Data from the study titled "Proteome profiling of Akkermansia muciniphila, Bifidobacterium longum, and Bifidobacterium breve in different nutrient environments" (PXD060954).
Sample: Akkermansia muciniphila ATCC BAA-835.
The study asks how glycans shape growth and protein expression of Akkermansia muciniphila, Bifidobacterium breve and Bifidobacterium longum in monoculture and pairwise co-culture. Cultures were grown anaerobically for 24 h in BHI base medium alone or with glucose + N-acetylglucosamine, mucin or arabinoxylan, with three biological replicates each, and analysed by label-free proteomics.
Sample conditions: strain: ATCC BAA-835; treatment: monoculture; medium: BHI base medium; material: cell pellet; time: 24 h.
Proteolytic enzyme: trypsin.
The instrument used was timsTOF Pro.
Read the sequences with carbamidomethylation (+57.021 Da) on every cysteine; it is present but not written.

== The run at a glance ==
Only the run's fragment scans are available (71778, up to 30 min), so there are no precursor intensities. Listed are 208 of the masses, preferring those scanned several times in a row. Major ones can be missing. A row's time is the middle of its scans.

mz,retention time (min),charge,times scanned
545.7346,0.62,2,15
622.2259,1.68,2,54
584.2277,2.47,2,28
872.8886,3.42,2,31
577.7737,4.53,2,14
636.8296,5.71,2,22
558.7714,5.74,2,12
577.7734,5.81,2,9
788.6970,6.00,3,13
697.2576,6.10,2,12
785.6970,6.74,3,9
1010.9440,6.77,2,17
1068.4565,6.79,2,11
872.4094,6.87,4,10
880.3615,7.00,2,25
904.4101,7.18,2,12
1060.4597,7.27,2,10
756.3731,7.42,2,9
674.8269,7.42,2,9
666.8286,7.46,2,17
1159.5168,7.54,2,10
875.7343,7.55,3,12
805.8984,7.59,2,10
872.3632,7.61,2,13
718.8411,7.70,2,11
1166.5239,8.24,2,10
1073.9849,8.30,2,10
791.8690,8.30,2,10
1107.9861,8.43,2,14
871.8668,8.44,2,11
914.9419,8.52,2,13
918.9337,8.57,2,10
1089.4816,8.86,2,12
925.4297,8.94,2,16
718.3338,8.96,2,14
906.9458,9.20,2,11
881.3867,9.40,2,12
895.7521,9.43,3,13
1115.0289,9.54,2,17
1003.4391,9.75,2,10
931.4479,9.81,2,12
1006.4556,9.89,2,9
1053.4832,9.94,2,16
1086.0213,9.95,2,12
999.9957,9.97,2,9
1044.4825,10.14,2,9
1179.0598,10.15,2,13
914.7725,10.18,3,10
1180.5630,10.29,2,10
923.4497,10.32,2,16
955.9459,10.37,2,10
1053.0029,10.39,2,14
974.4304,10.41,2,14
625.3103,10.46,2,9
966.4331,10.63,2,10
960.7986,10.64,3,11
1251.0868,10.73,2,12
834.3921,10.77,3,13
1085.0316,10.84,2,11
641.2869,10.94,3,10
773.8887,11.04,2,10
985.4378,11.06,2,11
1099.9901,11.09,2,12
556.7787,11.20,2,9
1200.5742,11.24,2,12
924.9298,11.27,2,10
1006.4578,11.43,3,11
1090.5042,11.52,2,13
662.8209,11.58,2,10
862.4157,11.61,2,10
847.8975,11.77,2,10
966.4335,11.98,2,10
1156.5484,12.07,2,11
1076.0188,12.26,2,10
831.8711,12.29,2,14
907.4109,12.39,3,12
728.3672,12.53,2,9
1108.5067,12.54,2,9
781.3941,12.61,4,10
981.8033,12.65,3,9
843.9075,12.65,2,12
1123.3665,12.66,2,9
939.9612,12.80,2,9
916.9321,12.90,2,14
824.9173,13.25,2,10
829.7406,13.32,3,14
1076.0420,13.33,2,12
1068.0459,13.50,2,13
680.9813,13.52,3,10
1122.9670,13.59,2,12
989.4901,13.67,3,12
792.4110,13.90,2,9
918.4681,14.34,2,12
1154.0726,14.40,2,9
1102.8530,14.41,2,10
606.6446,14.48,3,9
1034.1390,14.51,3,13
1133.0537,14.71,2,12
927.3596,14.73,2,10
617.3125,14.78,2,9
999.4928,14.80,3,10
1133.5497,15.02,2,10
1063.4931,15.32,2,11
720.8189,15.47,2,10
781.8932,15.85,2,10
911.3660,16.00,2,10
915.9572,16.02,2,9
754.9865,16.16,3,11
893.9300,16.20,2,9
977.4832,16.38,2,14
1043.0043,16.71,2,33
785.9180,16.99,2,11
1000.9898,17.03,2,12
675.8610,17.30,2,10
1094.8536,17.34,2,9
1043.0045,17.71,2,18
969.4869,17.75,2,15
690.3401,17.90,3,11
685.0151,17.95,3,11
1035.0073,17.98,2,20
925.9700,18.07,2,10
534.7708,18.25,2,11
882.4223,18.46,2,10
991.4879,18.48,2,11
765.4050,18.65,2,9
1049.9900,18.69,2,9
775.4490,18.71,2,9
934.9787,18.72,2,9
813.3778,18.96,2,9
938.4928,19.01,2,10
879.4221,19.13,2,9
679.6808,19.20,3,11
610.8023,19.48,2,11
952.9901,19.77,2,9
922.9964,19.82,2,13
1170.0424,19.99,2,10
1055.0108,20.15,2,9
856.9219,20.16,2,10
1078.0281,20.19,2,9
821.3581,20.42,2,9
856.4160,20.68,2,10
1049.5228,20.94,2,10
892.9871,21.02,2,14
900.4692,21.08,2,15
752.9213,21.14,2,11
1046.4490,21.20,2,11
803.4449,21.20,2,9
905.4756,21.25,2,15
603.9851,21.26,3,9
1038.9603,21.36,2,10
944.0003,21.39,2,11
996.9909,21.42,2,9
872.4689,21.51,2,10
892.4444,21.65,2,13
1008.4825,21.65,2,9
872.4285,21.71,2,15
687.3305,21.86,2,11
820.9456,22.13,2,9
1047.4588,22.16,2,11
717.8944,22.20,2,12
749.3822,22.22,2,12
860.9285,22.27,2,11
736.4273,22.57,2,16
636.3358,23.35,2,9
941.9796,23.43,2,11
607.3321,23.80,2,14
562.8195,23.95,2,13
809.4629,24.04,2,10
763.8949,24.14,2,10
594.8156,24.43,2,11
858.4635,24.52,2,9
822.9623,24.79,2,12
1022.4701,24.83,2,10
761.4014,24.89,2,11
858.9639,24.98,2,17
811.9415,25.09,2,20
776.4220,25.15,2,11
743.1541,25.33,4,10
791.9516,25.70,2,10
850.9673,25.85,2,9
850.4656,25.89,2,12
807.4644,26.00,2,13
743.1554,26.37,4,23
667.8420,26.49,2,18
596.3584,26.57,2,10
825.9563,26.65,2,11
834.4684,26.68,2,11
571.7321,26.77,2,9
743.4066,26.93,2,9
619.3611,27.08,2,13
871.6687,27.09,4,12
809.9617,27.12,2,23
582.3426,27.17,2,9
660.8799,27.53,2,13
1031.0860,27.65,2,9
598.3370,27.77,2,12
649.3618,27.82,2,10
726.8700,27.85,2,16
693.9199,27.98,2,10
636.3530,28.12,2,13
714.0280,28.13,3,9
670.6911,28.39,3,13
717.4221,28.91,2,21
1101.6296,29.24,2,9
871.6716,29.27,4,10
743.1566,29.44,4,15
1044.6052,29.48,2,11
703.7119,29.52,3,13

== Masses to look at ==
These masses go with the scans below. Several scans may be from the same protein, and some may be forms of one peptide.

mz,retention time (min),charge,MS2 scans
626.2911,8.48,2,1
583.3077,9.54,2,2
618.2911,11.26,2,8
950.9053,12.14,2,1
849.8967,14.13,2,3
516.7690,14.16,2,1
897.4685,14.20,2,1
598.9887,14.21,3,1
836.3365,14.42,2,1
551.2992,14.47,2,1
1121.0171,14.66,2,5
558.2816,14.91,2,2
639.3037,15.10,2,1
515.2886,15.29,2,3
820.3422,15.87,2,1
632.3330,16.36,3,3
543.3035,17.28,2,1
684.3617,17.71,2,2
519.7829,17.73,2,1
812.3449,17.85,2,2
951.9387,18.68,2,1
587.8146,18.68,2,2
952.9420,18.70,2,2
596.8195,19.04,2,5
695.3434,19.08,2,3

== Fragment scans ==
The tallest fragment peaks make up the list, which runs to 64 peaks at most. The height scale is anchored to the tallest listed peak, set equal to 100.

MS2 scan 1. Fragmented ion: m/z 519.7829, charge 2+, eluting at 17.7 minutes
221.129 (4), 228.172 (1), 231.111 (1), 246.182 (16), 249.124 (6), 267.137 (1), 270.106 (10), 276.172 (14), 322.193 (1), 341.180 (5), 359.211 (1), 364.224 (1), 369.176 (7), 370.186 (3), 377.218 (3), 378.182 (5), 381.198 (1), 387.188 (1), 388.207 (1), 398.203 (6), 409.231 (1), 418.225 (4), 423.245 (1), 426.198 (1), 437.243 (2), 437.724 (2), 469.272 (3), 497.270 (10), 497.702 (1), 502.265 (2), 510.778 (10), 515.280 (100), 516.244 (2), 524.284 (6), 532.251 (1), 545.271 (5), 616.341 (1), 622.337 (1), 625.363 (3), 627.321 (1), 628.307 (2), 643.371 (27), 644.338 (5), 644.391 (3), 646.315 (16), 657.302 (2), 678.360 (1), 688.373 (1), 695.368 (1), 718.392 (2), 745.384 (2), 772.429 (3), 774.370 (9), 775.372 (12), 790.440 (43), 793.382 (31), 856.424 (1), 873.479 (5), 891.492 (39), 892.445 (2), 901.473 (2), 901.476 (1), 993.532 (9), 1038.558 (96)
Best match: FTFKPGDVK [99%]
From: Cell division protein FtsA (CXT95_03045, A0AAX0WL85)
Assigned peaks:
* 221.13 = a2
* 231.11 = b2-H2O
* 246.18 = y2
* 249.12 = b2
* 270.11 = int PGD
* 276.17 = int FK
* 322.19 = y6^2+
* 369.18 = int PGDV
* 377.22 = int TFK
* 378.18 = b3-H2O
* 398.20 = int KPGD
* 418.23 = y4
* 437.24 = y8-H2O^2+
* 437.72 = b8-H2O^2+
* 497.27 = y5-H2O
* 510.78 = precursor-H2O^2+
* 515.28 = y5
* 524.28 = b4
* 625.36 = y6-H2O
* 643.37 = y6
* 678.36 = b6
* 772.43 = y7-H2O
* 775.37 = b7-H2O
* 790.44 = y7
* 793.38 = b7
* 873.48 = y8-H2O
* 891.49 = y8
* 892.45 = b8
* 1038.56 = precursor

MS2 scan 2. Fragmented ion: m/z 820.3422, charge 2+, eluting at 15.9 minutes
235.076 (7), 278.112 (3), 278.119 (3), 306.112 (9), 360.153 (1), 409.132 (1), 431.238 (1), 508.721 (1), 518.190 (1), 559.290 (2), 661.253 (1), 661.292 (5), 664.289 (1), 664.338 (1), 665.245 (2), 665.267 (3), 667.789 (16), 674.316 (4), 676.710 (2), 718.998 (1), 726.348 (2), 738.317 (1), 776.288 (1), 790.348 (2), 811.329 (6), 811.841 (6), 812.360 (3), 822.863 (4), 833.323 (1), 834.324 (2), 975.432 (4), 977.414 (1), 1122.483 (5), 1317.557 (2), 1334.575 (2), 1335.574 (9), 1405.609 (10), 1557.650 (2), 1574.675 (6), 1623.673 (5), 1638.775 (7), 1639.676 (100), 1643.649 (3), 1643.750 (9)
Best match: M(+15.99)SAPDFWDDQNAAR [99%]
From: Peptide chain release factor 2 (prfB, B2UMD9)
Assigned peaks:
* 235.08 = b2
* 278.12 = a3
* 306.11 = b3
* 360.15 = int PDF
* 431.24 = y4
* 518.19 = b5
* 559.29 = y5
* 665.27 = b6
* 667.79 = y11^2+
* 674.32 = y6
* 738.32 = y13-NH3^2+
* 776.29 = int PDFWDD
* 811.33 = precursor-H2O^2+
* 811.84 = precursor-NH3^2+
* 833.32 = b7-H2O
* 975.43 = y8
* 1122.48 = y9
* 1317.56 = y11-NH3
* 1334.58 = y11
* 1405.61 = y12
* 1639.68 = precursor

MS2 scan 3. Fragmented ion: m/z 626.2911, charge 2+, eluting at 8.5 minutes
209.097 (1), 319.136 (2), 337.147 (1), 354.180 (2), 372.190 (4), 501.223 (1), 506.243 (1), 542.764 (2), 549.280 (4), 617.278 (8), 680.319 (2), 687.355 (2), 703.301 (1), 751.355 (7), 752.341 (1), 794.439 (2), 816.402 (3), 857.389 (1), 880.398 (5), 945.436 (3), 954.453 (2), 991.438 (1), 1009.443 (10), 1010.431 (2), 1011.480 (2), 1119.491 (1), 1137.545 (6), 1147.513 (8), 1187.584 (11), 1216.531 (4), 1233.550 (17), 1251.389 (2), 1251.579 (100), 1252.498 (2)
Best match: NKEEAMNM(+15.99)LR [98%]
From: Peptide chain release factor 2 (prfB, B2UMD9)
Assigned peaks:
* 354.18 = b3-H2O
* 372.19 = b3
* 501.22 = b4
* 549.28 = y4
* 617.28 = precursor-H2O^2+
* 680.32 = y5
* 687.36 = y6-CH4SO
* 703.30 = b6
* 751.36 = y6
* 816.40 = y7-CH4SO
* 880.40 = y7
* 945.44 = y8-CH4SO
* 991.44 = y8-H2O
* 1009.44 = y8
* 1137.55 = y9
* 1251.58 = precursor

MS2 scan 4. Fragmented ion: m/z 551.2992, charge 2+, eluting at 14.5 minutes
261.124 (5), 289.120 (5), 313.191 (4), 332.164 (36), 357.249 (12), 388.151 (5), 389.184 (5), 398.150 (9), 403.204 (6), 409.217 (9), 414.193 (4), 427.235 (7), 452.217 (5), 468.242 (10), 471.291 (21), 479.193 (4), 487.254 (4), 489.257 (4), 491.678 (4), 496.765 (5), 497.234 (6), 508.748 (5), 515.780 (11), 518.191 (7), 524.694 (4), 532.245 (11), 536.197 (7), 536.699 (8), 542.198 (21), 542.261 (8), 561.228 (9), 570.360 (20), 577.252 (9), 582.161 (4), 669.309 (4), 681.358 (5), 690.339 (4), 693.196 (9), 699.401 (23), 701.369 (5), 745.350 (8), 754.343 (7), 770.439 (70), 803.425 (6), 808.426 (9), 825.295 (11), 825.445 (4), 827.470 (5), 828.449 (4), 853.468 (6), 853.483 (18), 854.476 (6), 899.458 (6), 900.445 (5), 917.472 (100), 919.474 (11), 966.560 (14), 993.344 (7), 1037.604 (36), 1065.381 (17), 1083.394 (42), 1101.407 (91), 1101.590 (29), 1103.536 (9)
Best match: ALM(+15.99)AEVNPLK [99%]
From: Peptide chain release factor 2 (prfB, B2UMD9)
Assigned peaks:
* 332.16 = b3
* 357.25 = y3
* 403.20 = b4
* 468.24 = b5-CH4SO
* 471.29 = y4
* 515.78 = y9^2+
* 532.25 = b5
* 570.36 = y5
* 681.36 = b7-CH4SO
* 699.40 = y6
* 745.35 = b7
* 770.44 = y7
* 899.46 = y8-H2O
* 900.45 = y8-NH3
* 917.47 = y8
* 966.56 = y9-CH4SO
* 1101.59 = precursor

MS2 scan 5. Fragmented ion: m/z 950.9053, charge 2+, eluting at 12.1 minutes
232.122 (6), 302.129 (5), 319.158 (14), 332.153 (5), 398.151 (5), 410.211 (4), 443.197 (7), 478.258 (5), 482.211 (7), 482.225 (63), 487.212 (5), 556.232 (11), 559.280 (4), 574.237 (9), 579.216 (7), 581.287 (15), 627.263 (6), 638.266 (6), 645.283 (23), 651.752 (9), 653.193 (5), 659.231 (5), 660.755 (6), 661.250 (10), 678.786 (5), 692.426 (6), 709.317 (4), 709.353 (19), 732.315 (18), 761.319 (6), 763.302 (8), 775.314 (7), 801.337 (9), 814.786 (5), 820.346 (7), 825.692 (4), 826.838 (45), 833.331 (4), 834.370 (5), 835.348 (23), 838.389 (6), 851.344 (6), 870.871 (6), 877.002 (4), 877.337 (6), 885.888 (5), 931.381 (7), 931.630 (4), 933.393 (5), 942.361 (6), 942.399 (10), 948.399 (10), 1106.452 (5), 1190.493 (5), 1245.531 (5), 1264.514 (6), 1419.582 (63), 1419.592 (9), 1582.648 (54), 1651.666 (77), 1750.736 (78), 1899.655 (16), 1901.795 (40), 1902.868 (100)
Best match: TEASANASSEDEAGVYSVN [99%]
From: Cell division protein FtsA (CXT95_03045, A0AAX0WL85)
Assigned peaks:
* 302.13 = b3
* 319.16 = y3
* 482.23 = y4
* 556.23 = b6-H2O
* 574.24 = b6
* 581.29 = y5
* 627.26 = b7-H2O
* 645.28 = b7
* 709.35 = y7
* 732.32 = b8
* 801.34 = b9-H2O
* 838.39 = y8
* 931.38 = b10-NH3
* 942.40 = precursor-NH3^2+
* 948.40 = b10
* 1419.59 = b15
* 1582.65 = b16
* 1651.67 = b17-H2O
* 1750.74 = b18-H2O

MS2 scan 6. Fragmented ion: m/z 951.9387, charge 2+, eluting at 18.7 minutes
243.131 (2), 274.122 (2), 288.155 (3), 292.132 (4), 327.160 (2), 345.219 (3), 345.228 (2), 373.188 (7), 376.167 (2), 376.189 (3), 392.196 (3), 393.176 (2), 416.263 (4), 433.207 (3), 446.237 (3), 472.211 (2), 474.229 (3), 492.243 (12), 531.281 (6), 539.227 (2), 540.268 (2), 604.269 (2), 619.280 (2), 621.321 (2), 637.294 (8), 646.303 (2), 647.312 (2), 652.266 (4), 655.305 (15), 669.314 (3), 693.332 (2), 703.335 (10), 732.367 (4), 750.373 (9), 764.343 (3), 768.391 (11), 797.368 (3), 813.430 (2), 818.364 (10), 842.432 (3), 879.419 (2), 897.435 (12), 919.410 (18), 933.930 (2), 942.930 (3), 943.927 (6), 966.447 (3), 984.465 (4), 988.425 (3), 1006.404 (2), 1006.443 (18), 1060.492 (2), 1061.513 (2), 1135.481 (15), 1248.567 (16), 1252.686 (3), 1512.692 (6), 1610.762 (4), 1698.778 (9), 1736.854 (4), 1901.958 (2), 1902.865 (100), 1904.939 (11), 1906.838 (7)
Best match: GFSVTYLESTDGDDAGIR [99%]
From: Peptide chain release factor 2 (prfB, B2UMD9)
Assigned peaks:
* 243.13 = int LE
* 274.12 = b3-H2O
* 288.16 = int SVT
* 292.13 = b3
* 345.23 = y3
* 373.19 = b4-H2O
* 416.26 = y4
* 474.23 = b5-H2O
* 492.24 = b5
* 531.28 = y5
* 637.29 = b6-H2O
* 655.31 = b6
* 703.34 = y7
* 750.37 = b7-H2O
* 768.39 = b7
* 797.37 = y15-H2O^2+
* 818.36 = y8
* 879.42 = b8-H2O
* 897.44 = b8
* 919.41 = y9
* 942.93 = precursor-H2O^2+
* 966.45 = b9-H2O
* 984.47 = b9
* 988.43 = y10-H2O
* 1006.44 = y10
* 1135.48 = y11
* 1248.57 = y12
* 1512.69 = y14
* 1698.78 = y16
* 1902.87 = precursor

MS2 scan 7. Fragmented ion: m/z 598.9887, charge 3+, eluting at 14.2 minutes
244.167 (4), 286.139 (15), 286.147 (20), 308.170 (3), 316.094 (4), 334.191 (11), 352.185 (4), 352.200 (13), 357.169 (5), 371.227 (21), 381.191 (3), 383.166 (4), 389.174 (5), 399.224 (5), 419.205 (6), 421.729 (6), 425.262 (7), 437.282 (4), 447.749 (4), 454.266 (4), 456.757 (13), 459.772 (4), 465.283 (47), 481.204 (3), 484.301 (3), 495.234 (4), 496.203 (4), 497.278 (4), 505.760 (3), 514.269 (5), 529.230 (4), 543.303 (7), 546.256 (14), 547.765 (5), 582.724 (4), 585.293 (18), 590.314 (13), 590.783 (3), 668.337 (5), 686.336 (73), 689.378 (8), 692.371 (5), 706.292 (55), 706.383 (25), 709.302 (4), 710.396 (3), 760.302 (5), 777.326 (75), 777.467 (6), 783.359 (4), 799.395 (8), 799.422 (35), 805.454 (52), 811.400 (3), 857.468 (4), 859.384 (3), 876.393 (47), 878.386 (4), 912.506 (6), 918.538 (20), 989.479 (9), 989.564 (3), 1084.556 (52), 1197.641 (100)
Best match: ITHIPSGVIVACQNER isolated at M+1 [90%]
From: Peptide chain release factor 2 (prfB, B2UMD9)
Assigned peaks:
* 286.15 = y2-H2O
* 334.19 = b3-H2O
* 352.20 = b3
* 389.17 = y6^2+
* 437.28 = a4
* 454.27 = int PSGVI
* 459.77 = b9^2+
* 465.28 = b4
* 529.23 = y4-NH3
* 546.26 = y4
* 706.29 = y5
* 706.38 = b7
* 760.30 = y6-NH3
* 777.33 = y6
* 805.45 = b8
* 876.39 = y7
* 918.54 = b9
* 989.48 = y8

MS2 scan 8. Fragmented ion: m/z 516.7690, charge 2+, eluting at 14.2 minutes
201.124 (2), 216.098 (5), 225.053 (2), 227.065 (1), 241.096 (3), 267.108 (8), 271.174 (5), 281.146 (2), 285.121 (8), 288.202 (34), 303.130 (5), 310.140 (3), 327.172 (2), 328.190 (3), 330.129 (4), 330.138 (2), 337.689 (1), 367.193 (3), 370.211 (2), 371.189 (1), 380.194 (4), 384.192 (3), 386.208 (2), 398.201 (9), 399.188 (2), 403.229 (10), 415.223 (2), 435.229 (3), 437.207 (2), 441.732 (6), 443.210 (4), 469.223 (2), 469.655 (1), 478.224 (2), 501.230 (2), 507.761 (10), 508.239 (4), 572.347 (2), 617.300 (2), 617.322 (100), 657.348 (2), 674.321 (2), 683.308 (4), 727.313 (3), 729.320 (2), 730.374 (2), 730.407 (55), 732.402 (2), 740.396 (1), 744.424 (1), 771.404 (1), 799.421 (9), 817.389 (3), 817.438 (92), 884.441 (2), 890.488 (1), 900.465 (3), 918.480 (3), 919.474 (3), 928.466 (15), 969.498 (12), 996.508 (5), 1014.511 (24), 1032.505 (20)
Best match: NTSLVDDIR [99%]
From: Cell division protein FtsA (CXT95_03045, A0AAX0WL85)
Assigned peaks:
* 201.12 = int SL
* 216.10 = b2
* 271.17 = y2-NH3
* 285.12 = b3-H2O
* 288.20 = y2
* 303.13 = b3
* 330.13 = int VDD
* 386.21 = y3-NH3
* 398.20 = b4-H2O
* 399.19 = b4-NH3
* 403.23 = y3
* 443.21 = int LVDD
* 501.23 = y4-NH3
* 507.76 = precursor-H2O^2+
* 617.32 = y5
* 730.41 = y6
* 799.42 = y7-H2O
* 817.44 = y7
* 900.47 = y8-H2O
* 918.48 = y8

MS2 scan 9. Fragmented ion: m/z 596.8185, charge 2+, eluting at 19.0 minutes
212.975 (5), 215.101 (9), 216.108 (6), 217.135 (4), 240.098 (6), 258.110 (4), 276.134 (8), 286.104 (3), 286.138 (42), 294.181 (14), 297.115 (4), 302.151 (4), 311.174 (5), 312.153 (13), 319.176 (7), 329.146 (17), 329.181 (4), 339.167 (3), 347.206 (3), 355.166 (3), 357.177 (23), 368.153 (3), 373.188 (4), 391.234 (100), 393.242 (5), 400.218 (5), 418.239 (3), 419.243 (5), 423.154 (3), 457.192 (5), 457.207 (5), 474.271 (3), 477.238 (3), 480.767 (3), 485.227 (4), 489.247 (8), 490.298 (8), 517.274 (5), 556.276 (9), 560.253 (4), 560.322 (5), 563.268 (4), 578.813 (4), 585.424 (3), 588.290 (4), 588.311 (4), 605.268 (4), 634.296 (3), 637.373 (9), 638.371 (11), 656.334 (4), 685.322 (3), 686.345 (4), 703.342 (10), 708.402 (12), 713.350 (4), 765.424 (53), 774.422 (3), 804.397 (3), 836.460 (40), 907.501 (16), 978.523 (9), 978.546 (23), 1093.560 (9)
Best match: VDAAAGAFVPFK [99%]
From: Cell division protein FtsA (CXT95_03045, A0AAX0WL85)
Assigned peaks:
* 215.10 = b2
* 258.11 = int DAA
* 276.13 = int GAF
* 286.14 = b3
* 294.18 = y2
* 329.15 = int DAAA
* 329.18 = a4
* 339.17 = b4-H2O
* 357.18 = b4
* 391.23 = y3
* 485.23 = b6
* 490.30 = y4
* 556.28 = b7
* 588.31 = precursor-NH3^2+
* 637.37 = y5
* 685.32 = b8-H2O
* 703.34 = b8
* 708.40 = y6
* 765.42 = y7
* 836.46 = y8
* 907.50 = y9
* 978.55 = y10
* 1093.56 = y11

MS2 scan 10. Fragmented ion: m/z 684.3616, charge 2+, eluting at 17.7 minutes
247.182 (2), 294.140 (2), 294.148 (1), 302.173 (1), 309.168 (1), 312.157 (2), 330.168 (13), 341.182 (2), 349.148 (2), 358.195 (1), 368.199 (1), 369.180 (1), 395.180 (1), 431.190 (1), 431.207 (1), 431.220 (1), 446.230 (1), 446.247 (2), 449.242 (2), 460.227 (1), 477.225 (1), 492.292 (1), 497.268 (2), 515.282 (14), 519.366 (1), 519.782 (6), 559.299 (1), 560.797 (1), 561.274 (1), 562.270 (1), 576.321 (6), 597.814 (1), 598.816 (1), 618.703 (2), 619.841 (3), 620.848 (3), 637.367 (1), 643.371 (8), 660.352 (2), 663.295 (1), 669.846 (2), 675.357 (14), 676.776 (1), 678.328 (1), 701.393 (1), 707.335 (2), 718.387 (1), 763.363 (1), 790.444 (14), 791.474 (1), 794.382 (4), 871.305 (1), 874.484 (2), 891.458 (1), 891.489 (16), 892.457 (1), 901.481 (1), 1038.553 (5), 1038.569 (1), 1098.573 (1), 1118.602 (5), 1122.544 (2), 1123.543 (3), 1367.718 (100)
Compared with scan 1, this peptide measures about 329.16 Da heavier. Shared peaks include that scan's y5, y6, y7 and y8. Moved by the same mass: that scan's b7 to 1122.54 (b10 here).
Best match: ESLFTFKPGDVK [99%]
From: Cell division protein FtsA (CXT95_03045, A0AAX0WL85)
Assigned peaks:
* 302.17 = a3
* 312.16 = b3-H2O
* 330.17 = b3
* 446.25 = y8^2+
* 497.27 = y5-H2O
* 515.28 = y5
* 519.78 = y9^2+
* 576.32 = y10^2+
* 619.84 = y11^2+
* 643.37 = y6
* 675.36 = precursor-H2O^2+
* 707.34 = b6-H2O
* 790.44 = y7
* 891.49 = y8
* 1038.57 = y9
* 1122.54 = b10
* 1367.72 = precursor

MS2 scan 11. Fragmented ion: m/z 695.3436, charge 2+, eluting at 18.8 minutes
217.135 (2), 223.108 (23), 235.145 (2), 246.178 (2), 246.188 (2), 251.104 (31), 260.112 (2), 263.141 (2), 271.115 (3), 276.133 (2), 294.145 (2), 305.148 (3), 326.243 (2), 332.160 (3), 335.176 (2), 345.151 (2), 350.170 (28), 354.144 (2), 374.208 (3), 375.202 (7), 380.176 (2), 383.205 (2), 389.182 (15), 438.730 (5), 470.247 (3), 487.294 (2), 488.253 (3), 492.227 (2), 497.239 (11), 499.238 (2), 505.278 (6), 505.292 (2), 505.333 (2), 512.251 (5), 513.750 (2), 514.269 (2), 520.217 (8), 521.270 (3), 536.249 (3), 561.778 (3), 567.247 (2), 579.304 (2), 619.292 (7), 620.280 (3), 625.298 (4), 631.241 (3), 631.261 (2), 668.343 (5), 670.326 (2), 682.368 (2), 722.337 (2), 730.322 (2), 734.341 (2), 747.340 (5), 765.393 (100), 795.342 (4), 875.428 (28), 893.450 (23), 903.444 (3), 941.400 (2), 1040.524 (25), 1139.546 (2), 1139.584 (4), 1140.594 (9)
Best match: SYVFQPYQMVK [99%]
From: Peptide chain release factor 2 (prfB, B2UMD9)
Assigned peaks:
* 223.11 = a2
* 246.18 = y2
* 251.10 = b2
* 276.13 = int FQ
* 332.16 = b3-H2O
* 350.17 = b3
* 375.20 = int VFQ
* 383.21 = y6^2+
* 389.18 = int QPY
* 488.25 = y4-NH3
* 497.24 = b4
* 505.28 = y4
* 512.25 = y8-NH3^2+
* 520.22 = int PYQM
* 536.25 = int FQPY
* 561.78 = y9-NH3^2+
* 619.29 = int PYQMV
* 625.30 = b5
* 668.34 = y5
* 722.34 = b6
* 765.39 = y6
* 893.45 = y7
* 1040.52 = y8
* 1139.58 = y9

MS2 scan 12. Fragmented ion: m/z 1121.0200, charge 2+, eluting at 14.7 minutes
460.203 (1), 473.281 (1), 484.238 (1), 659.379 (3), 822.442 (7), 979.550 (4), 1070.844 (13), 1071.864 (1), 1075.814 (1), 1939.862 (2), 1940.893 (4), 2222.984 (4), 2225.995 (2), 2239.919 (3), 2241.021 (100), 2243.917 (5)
Best match: TEASANASSEDEAGVYSVNAIR [60%]
From: Cell division protein FtsA (CXT95_03045, A0AAX0WL85), if the peptide is right
Assigned peaks:
* 460.20 = b5
* 473.28 = y4
* 659.38 = y6
* 822.44 = y7
* 2241.02 = precursor

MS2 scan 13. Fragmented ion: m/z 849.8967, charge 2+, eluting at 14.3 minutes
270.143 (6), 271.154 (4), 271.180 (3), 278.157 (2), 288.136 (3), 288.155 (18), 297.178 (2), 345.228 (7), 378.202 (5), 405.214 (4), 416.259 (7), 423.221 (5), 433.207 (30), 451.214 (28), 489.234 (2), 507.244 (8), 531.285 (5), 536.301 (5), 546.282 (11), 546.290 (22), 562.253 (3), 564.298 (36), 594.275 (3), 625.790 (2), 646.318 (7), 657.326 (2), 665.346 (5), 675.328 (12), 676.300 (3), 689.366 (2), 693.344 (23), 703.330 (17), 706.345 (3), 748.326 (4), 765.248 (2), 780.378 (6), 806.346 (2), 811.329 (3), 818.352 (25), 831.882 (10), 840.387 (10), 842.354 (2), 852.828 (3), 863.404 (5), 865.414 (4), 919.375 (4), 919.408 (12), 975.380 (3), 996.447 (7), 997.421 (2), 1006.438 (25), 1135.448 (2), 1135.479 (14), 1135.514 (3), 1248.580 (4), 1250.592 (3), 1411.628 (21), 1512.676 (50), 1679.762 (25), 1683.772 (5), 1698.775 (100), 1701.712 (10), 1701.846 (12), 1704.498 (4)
Relative to scan 6, this peptide measures about 204.08 Da lighter. Shared peaks include that scan's y5, y7, y8, y9, y10, y11, y12 and y14. Moved by the same mass: scan 6's b5 to 288.16 (b3 here), b6 to 451.21 (b4 here), b7 to 564.30 (b5 here), b8 to 693.34 (b6 here), b9 to 780.38 (b7 here).
Best match: SVTYLESTDGDDAGIR [99%]
From: Peptide chain release factor 2 (prfB, B2UMD9)
Assigned peaks:
* 270.14 = b3-H2O
* 271.18 = y2-NH3
* 288.16 = b3
* 345.23 = y3
* 378.20 = int TYL
* 416.26 = y4
* 423.22 = a4
* 433.21 = b4-H2O
* 451.21 = b4
* 507.24 = int TYLE
* 531.29 = y5
* 546.29 = b5-H2O
* 564.30 = b5
* 646.32 = y6
* 665.35 = a6
* 675.33 = b6-H2O
* 693.34 = b6
* 703.33 = y7
* 748.33 = y14-NH3^2+
* 780.38 = b7
* 818.35 = y8
* 863.40 = b8-H2O
* 919.41 = y9
* 996.45 = b9
* 1006.44 = y10
* 1135.48 = y11
* 1248.58 = y12
* 1411.63 = y13
* 1512.68 = y14
* 1698.78 = precursor

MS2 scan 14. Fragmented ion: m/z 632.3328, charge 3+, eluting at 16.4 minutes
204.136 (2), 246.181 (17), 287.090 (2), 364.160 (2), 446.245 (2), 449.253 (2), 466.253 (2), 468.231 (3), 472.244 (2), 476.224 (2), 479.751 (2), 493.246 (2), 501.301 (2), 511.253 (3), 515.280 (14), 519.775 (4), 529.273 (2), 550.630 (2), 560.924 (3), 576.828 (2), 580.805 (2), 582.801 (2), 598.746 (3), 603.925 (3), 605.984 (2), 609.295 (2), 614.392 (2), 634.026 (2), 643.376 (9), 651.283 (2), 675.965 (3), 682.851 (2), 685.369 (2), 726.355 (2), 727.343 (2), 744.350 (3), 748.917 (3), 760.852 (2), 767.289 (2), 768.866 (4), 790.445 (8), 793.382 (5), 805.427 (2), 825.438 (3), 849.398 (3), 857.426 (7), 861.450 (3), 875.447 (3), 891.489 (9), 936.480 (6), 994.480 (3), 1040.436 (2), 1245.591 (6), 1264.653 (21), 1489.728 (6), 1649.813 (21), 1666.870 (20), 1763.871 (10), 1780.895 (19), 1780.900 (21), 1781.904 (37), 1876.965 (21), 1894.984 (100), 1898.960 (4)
Relative to scan 10, the neutral mass is about 527.27 Da heavier. Recurring here: that scan's y5, y6, y7, y8, y8^2+ and y9^2+. Shifted by that mass: scan 10's b3 to 857.43 (b8 here), b10 to 1649.81 (b15 here).
Best match: IDGNKESLFTFKPGDVK [99%]
From: Cell division protein FtsA (CXT95_03045, A0AAX0WL85)
Assigned peaks:
* 246.18 = y2
* 364.16 = b7-NH3^2+
* 446.25 = y8^2+
* 511.25 = b5-NH3
* 515.28 = y5
* 519.78 = y9^2+
* 643.38 = y6
* 744.35 = b7
* 790.45 = y7
* 805.43 = y14^2+
* 825.44 = y15-NH3^2+
* 857.43 = b8
* 891.49 = y8
* 1649.81 = b15
* 1666.87 = y15
* 1763.87 = y16-H2O
* 1781.90 = y16
* 1894.98 = precursor

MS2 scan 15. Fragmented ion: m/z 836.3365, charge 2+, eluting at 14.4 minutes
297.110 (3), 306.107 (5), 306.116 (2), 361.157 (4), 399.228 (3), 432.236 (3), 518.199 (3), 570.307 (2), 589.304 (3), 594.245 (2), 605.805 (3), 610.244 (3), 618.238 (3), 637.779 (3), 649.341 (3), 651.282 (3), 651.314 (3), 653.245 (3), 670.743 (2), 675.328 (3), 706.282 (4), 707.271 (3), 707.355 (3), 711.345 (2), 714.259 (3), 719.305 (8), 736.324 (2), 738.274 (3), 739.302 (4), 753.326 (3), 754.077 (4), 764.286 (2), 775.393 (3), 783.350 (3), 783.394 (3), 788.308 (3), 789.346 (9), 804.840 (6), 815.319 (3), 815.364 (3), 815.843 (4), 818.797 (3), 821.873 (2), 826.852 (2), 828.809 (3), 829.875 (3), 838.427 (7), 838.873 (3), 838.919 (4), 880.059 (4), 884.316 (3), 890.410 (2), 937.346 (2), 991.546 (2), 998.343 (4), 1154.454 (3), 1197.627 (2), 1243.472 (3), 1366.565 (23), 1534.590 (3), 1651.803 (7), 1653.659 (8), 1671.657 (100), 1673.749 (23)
Best match: M(+15.99)SAPDFW(+31.99)DDQNAAR [40%]
From: Peptide chain release factor 2 (prfB, B2UMD9), if the peptide is right
Assigned peaks:
* 306.12 = b3
* 518.20 = b5
* 719.31 = y12^2+
* 789.35 = y7
* 998.34 = b8
* 1366.57 = y11

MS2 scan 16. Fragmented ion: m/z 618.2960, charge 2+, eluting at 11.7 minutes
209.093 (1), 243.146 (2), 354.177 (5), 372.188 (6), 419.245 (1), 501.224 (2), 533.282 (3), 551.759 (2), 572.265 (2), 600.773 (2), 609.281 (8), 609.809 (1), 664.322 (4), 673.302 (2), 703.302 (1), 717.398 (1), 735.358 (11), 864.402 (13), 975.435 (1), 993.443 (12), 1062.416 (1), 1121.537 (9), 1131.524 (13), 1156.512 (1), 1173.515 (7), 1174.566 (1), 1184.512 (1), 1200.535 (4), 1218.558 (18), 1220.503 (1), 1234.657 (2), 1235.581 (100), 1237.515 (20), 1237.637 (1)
Compared with scan 3, the neutral mass is about 15.99 Da lighter. Shared peaks include scan 3's b3, b4 and b6. Moved by the same mass: that scan's y4 to 533.28, y5 to 664.32, y6 to 735.36, y7 to 864.40, y8 to 993.44.
Best match: NKEEAMNMLR [99%]
From: Peptide chain release factor 2 (prfB, B2UMD9)
Assigned peaks:
* 243.15 = b2
* 354.18 = b3-H2O
* 372.19 = b3
* 419.25 = y3
* 501.22 = b4
* 533.28 = y4
* 572.27 = b5
* 609.28 = precursor-H2O^2+
* 664.32 = y5
* 703.30 = b6
* 735.36 = y6
* 864.40 = y7
* 975.44 = y8-H2O
* 993.44 = y8
* 1121.54 = y9
* 1235.58 = precursor

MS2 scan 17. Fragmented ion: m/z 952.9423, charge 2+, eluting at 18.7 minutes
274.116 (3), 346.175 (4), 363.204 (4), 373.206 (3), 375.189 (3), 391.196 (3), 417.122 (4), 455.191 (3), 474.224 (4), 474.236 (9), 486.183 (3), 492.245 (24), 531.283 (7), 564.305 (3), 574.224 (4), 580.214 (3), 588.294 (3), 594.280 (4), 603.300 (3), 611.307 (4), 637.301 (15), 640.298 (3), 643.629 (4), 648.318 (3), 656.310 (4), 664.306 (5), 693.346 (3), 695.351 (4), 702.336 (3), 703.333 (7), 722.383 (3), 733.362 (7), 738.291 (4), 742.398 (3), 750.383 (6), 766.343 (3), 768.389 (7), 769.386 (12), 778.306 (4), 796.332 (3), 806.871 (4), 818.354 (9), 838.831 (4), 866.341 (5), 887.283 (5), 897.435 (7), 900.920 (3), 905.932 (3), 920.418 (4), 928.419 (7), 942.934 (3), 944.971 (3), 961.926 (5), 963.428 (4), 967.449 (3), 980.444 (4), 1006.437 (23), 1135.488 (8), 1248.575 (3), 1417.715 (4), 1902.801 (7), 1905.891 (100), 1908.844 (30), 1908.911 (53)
Best match: GFSVTYLESTDGDDAGIR isolated at M+2 [90%]
From: Peptide chain release factor 2 (prfB, B2UMD9)
Assigned peaks:
* 274.12 = b3-H2O
* 391.20 = b4
* 474.24 = b5-H2O
* 492.25 = b5
* 531.28 = y5
* 637.30 = b6-H2O
* 703.33 = y7
* 750.38 = b7-H2O
* 768.39 = b7
* 769.39 = b7 13C
* 818.35 = y8
* 897.44 = b8
* 942.93 = precursor-H2O^2+
* 1006.44 = y10
* 1135.49 = y11
* 1248.58 = y12

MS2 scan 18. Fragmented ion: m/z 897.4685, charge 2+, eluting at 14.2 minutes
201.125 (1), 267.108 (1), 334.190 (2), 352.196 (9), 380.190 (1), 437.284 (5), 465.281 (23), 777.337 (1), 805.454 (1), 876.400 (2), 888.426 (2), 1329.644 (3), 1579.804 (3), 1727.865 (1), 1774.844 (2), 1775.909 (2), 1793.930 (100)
Best match: ITHIPSGVIVACQNER [90%]
From: Peptide chain release factor 2 (prfB, B2UMD9)
Assigned peaks:
* 334.19 = b3-H2O
* 352.20 = b3
* 437.28 = a4
* 465.28 = b4
* 777.34 = y6
* 805.45 = b8
* 876.40 = y7
* 1329.64 = y12
* 1579.80 = y14
* 1793.93 = precursor

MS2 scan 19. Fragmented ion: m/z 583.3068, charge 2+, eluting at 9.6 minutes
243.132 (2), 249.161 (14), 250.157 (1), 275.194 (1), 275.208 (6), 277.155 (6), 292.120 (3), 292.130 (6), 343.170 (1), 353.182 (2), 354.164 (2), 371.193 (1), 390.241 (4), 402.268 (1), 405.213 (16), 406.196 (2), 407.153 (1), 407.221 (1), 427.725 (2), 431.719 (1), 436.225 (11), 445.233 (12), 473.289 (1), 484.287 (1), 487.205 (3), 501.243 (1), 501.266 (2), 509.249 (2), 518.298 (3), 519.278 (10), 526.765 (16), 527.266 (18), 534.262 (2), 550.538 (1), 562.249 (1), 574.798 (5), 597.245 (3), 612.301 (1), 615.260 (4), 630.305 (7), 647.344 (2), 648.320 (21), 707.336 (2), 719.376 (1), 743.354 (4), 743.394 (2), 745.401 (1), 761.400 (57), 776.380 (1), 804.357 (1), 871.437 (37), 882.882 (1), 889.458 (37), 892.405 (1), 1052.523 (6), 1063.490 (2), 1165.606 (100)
Best match: LYQIEEDKK [99%]
From: Peptide chain release factor 2 (prfB, B2UMD9)
Assigned peaks:
* 243.13 = int IE
* 249.16 = a2
* 275.21 = y2
* 277.16 = b2
* 292.13 = int YQ
* 353.18 = int QIE-H2O
* 371.19 = int QIE
* 405.21 = b3
* 436.23 = y7-H2O^2+
* 445.23 = y7^2+
* 487.21 = int IEED
* 501.27 = b4-NH3
* 518.30 = b4
* 519.28 = y4
* 526.77 = y8^2+
* 527.27 = y8^2+ 13C
* 574.80 = precursor-NH3^2+
* 630.31 = b5-NH3
* 647.34 = b5
* 648.32 = y5
* 743.39 = y6-H2O
* 761.40 = y6
* 776.38 = b6
* 889.46 = y7
* 1052.52 = y8
* 1165.61 = precursor

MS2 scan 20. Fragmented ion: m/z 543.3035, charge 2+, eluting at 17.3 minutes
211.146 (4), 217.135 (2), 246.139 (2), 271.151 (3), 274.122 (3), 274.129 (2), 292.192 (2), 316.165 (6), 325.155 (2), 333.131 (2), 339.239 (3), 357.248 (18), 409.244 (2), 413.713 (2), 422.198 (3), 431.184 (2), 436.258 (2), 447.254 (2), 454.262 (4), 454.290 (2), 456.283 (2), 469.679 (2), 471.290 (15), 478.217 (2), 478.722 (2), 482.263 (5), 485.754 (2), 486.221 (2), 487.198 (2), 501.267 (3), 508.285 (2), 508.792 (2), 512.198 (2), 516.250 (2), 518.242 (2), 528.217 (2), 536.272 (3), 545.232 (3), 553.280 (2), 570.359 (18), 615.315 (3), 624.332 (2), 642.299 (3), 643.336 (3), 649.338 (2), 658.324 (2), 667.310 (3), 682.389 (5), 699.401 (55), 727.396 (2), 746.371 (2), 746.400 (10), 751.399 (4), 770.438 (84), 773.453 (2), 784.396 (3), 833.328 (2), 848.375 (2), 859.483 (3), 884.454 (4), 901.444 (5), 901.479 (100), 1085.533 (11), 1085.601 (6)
Relative to scan 4, the neutral mass is about 15.99 Da lighter. Recurring here: scan 4's y3, y4, y5, y6 and y7. Moved by the same mass: that scan's b3 to 316.17, b5 to 516.25, y8 to 901.48.
Best match: ALMAEVNPLK [99%]
From: Peptide chain release factor 2 (prfB, B2UMD9)
Assigned peaks:
* 316.17 = b3
* 339.24 = y3-H2O
* 357.25 = y3
* 454.26 = y4-NH3
* 471.29 = y4
* 516.25 = b5
* 570.36 = y5
* 615.32 = b6
* 699.40 = y6
* 770.44 = y7
* 884.45 = y8-NH3
* 901.48 = y8
* 1085.60 = precursor

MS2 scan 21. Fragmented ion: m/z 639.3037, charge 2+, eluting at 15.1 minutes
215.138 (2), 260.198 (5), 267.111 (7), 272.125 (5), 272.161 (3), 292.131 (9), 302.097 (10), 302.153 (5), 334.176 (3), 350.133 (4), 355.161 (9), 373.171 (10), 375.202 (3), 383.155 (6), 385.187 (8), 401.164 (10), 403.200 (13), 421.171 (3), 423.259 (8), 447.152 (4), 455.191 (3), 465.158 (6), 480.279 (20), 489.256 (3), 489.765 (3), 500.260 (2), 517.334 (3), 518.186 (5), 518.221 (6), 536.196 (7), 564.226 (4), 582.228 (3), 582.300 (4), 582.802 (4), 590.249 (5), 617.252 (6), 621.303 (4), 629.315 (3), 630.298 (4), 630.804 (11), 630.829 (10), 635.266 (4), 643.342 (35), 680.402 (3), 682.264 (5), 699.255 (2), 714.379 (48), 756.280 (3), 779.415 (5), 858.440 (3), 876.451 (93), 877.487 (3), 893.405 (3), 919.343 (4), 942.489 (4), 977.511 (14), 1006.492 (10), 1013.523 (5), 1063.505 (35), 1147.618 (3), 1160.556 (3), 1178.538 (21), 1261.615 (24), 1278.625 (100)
Best match: VDGEYAYGYLK [99%]
From: Peptide chain release factor 2 (prfB, B2UMD9)
Assigned peaks:
* 260.20 = y2
* 272.13 = b3
* 302.10 = int DGE
* 334.18 = int GYL
* 350.13 = int GEY
* 373.17 = a4
* 383.16 = b4-H2O
* 401.16 = b4
* 421.17 = int GEYA
* 423.26 = y3
* 455.19 = int YAYG
* 465.16 = int DGEY
* 480.28 = y4
* 564.23 = b5
* 617.25 = b6-H2O
* 630.30 = precursor-H2O^2+
* 635.27 = b6
* 643.34 = y5
* 714.38 = y6
* 1006.49 = y8
* 1063.51 = y9
* 1178.54 = y10
Likely also present: MGLTPSTITETK (2+, m/z 639.83): b3 302.15, b4 403.20, y7 779.42, y9 977.51, y11 1147.62

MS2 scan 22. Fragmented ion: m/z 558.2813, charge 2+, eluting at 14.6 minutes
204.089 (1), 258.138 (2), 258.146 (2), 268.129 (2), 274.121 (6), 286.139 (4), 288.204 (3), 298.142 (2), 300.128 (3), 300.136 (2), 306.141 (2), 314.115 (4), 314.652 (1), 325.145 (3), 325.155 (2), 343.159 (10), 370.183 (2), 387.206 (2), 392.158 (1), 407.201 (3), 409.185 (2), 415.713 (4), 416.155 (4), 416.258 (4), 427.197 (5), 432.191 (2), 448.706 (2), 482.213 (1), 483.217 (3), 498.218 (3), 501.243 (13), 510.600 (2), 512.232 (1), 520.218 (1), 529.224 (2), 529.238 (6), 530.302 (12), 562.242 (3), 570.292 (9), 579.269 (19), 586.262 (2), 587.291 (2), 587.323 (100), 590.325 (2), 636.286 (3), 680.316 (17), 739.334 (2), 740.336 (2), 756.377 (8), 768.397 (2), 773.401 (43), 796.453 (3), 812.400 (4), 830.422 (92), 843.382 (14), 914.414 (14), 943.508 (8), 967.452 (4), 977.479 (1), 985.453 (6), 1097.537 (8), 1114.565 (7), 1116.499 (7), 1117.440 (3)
Best match: GDIGWGNQIR [99%]
From: Peptide chain release factor 2 (prfB, B2UMD9)
Assigned peaks:
* 258.15 = a3
* 268.13 = b3-H2O
* 286.14 = b3
* 288.20 = y2
* 300.13 = int GNQ
* 325.15 = b4-H2O
* 343.16 = b4
* 387.21 = y6^2+
* 407.20 = y7-NH3^2+
* 415.71 = y7^2+
* 416.26 = y3
* 501.24 = a5
* 529.24 = b5
* 530.30 = y4
* 570.29 = y5-NH3
* 586.26 = b6
* 587.32 = y5
* 756.38 = y6-NH3
* 773.40 = y6
* 830.42 = y7
* 943.51 = y8
Likely also present: MAAYTPCFR (2+, m/z 558.75): b3 274.12, y3 482.21, y4 579.27, y5 680.32, y6 843.38, y7 914.41, y8 985.45

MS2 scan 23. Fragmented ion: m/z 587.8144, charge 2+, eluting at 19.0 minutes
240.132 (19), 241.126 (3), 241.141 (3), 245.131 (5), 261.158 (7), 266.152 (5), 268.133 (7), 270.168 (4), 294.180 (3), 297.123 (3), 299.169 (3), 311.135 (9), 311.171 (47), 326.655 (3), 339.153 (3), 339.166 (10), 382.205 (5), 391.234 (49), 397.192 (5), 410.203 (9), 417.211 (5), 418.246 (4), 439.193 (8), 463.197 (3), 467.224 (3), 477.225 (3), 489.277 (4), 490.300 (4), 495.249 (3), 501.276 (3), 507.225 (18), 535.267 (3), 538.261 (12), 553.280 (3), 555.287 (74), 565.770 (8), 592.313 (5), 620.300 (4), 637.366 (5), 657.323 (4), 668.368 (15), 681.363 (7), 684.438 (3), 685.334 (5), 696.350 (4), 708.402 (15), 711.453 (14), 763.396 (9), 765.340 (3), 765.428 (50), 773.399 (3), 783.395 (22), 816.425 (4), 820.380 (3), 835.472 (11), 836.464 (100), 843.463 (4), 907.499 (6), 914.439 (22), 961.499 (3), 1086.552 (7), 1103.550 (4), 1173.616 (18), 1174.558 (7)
Compared with scan 9, the neutral mass is about 18.01 Da lighter. The peaks in common include that scan's y2, y3, y4, y5, y6, y7, y8 and y9. Shifted by that mass: scan 9's b3 to 268.13, b4 to 339.17, b6 to 467.22, b7 to 538.26, b8 to 685.33.
Best match: VD(-18.01)AAAGAFVPFK [85%]
From: Cell division protein FtsA (CXT95_03045, A0AAX0WL85)
Assigned peaks:
* 240.13 = a3
* 268.13 = b3
* 294.18 = y2
* 311.14 = int D(-18.01)AAA
* 311.17 = a4
* 339.17 = b4
* 382.21 = a5
* 391.23 = y3
* 410.20 = b5
* 467.22 = b6
* 490.30 = y4
* 538.26 = b7
* 637.37 = y5
* 685.33 = b8
* 708.40 = y6
* 765.43 = y7
* 836.46 = y8
* 907.50 = y9
* 961.50 = y10-NH3

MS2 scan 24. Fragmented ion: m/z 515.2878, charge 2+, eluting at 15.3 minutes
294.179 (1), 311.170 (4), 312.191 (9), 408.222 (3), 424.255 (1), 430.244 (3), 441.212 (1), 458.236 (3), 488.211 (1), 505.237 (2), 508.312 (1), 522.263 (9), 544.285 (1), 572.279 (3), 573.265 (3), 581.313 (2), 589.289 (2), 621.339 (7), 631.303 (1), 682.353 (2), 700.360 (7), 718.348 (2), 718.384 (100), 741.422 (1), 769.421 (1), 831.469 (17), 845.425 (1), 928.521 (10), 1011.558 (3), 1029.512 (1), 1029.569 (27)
Best match: TPIPVNFNK [99%]
From: Cell division protein FtsA (CXT95_03045, A0AAX0WL85)
Assigned peaks:
* 294.18 = b3-H2O
* 311.17 = y5^2+
* 312.19 = b3
* 408.22 = y3
* 424.26 = int IPVN
* 458.24 = int PVNF
* 505.24 = y4-NH3
* 508.31 = b5
* 522.26 = y4
* 572.28 = int PVNFN
* 621.34 = y5
* 718.38 = y6
* 741.42 = a7
* 769.42 = b7
* 831.47 = y7
* 928.52 = y8
* 1029.57 = precursor

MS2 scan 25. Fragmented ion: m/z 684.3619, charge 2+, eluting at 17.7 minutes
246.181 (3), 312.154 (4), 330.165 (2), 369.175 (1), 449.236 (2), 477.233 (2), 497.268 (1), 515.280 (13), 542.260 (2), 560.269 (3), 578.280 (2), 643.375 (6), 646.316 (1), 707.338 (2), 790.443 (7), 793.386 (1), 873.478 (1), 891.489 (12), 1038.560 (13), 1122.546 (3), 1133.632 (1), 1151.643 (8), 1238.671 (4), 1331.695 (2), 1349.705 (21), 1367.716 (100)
The same precursor as scan 10 and at about the same time. The peaks in common include that scan's b3, b10, y5, y6, y7, y8 and y9.
Best match: ESLFTFKPGDVK [99%]
From: Cell division protein FtsA (CXT95_03045, A0AAX0WL85)
Assigned peaks:
* 246.18 = y2
* 312.15 = b3-H2O
* 330.17 = b3
* 369.18 = int PGDV
* 449.24 = a4
* 477.23 = b4
* 497.27 = y5-H2O
* 515.28 = y5
* 560.27 = b5-H2O
* 578.28 = b5
* 643.38 = y6
* 707.34 = b6-H2O
* 790.44 = y7
* 873.48 = y8-H2O
* 891.49 = y8
* 1038.56 = y9
* 1122.55 = b10
* 1133.63 = y10-H2O
* 1151.64 = y10
* 1238.67 = y11
* 1367.72 = precursor

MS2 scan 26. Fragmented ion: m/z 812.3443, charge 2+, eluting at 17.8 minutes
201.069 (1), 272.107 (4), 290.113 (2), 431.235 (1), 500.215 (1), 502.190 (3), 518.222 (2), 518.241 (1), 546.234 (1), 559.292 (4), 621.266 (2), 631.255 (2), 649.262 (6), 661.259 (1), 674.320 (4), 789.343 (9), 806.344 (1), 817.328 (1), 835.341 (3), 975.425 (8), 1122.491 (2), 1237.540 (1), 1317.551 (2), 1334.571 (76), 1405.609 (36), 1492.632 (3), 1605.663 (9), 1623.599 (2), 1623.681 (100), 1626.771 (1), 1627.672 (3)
Against scan 2, this peptide measures about 16.00 Da lighter. The peaks in common include that scan's y4, y5, y6, y8, y9, y11 and y12. Shifted by that mass: scan 2's b3 to 290.11, b5 to 502.19, b6 to 649.26.
Best match: MSAPDFWDDQNAAR [99%]
From: Peptide chain release factor 2 (prfB, B2UMD9)
Assigned peaks:
* 201.07 = b2-H2O
* 272.11 = b3-H2O
* 290.11 = b3
* 431.24 = y4
* 502.19 = b5
* 546.23 = int PDFW
* 559.29 = y5
* 621.27 = a6
* 631.26 = b6-H2O
* 649.26 = b6
* 661.26 = int PDFWD
* 674.32 = y6
* 789.34 = y7
* 817.33 = b7-H2O
* 835.34 = b7
* 975.43 = y8
* 1122.49 = y9
* 1317.55 = y11-NH3
* 1334.57 = y11
* 1405.61 = y12
* 1492.63 = y13
* 1623.68 = precursor

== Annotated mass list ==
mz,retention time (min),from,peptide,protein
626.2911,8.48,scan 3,NKEEAMNM(+15.99)LR,prfB
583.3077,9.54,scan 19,LYQIEEDKK,prfB
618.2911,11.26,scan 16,NKEEAMNMLR,prfB
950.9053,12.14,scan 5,TEASANASSEDEAGVYSVN,Cell division protein FtsA (A0AAX0WL85)
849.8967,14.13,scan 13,SVTYLESTDGDDAGIR,prfB
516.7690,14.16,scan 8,NTSLVDDIR,Cell division protein FtsA (A0AAX0WL85)
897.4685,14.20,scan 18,ITHIPSGVIVACQNER,prfB
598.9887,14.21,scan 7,ITHIPSGVIVACQNER isolated at M+1,prfB
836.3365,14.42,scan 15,M(+15.99)SAPDFW(+31.99)DDQNAAR (only a guess),"prfB, if the peptide is right"
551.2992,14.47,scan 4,ALM(+15.99)AEVNPLK,prfB
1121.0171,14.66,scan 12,TEASANASSEDEAGVYSVNAIR (uncertain),"Cell division protein FtsA (A0AAX0WL85), if the peptide is right"
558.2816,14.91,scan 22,GDIGWGNQIR,prfB
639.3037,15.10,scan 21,VDGEYAYGYLK,prfB
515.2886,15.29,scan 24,TPIPVNFNK,Cell division protein FtsA (A0AAX0WL85)
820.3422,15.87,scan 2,M(+15.99)SAPDFWDDQNAAR,prfB
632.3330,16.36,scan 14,IDGNKESLFTFKPGDVK,Cell division protein FtsA (A0AAX0WL85)
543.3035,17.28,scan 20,ALMAEVNPLK,prfB
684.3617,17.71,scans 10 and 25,ESLFTFKPGDVK,Cell division protein FtsA (A0AAX0WL85)
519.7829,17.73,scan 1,FTFKPGDVK,Cell division protein FtsA (A0AAX0WL85)
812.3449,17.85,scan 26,MSAPDFWDDQNAAR,prfB
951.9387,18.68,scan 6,GFSVTYLESTDGDDAGIR,prfB
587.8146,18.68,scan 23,VD(-18.01)AAAGAFVPFK,Cell division protein FtsA (A0AAX0WL85)
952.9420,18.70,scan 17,GFSVTYLESTDGDDAGIR isolated at M+2,prfB
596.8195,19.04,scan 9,VDAAAGAFVPFK,Cell division protein FtsA (A0AAX0WL85)
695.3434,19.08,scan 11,SYVFQPYQMVK,prfB

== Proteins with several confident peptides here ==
- Scans 1, 5, 8, 9, 10, 14, 23, 24 and 25: 7 peptides of Cell division protein FtsA (CXT95_03045, A0AAX0WL85). These scans cover residues 502-529, 554-570, 586-597 and 604-612 of its 612 residues. Scan 12 may belong here too.
- Scans 2, 3, 4, 6, 7, 11, 13, 16, 17, 18, 19, 20, 21, 22 and 26: 10 peptides of Peptide chain release factor 2 (prfB, B2UMD9). These scans cover residues 1-24, 120-137, 143-153, 223-238, 243-252, 255-263 and 275-295 of its 329 residues. Scan 15 may belong here too.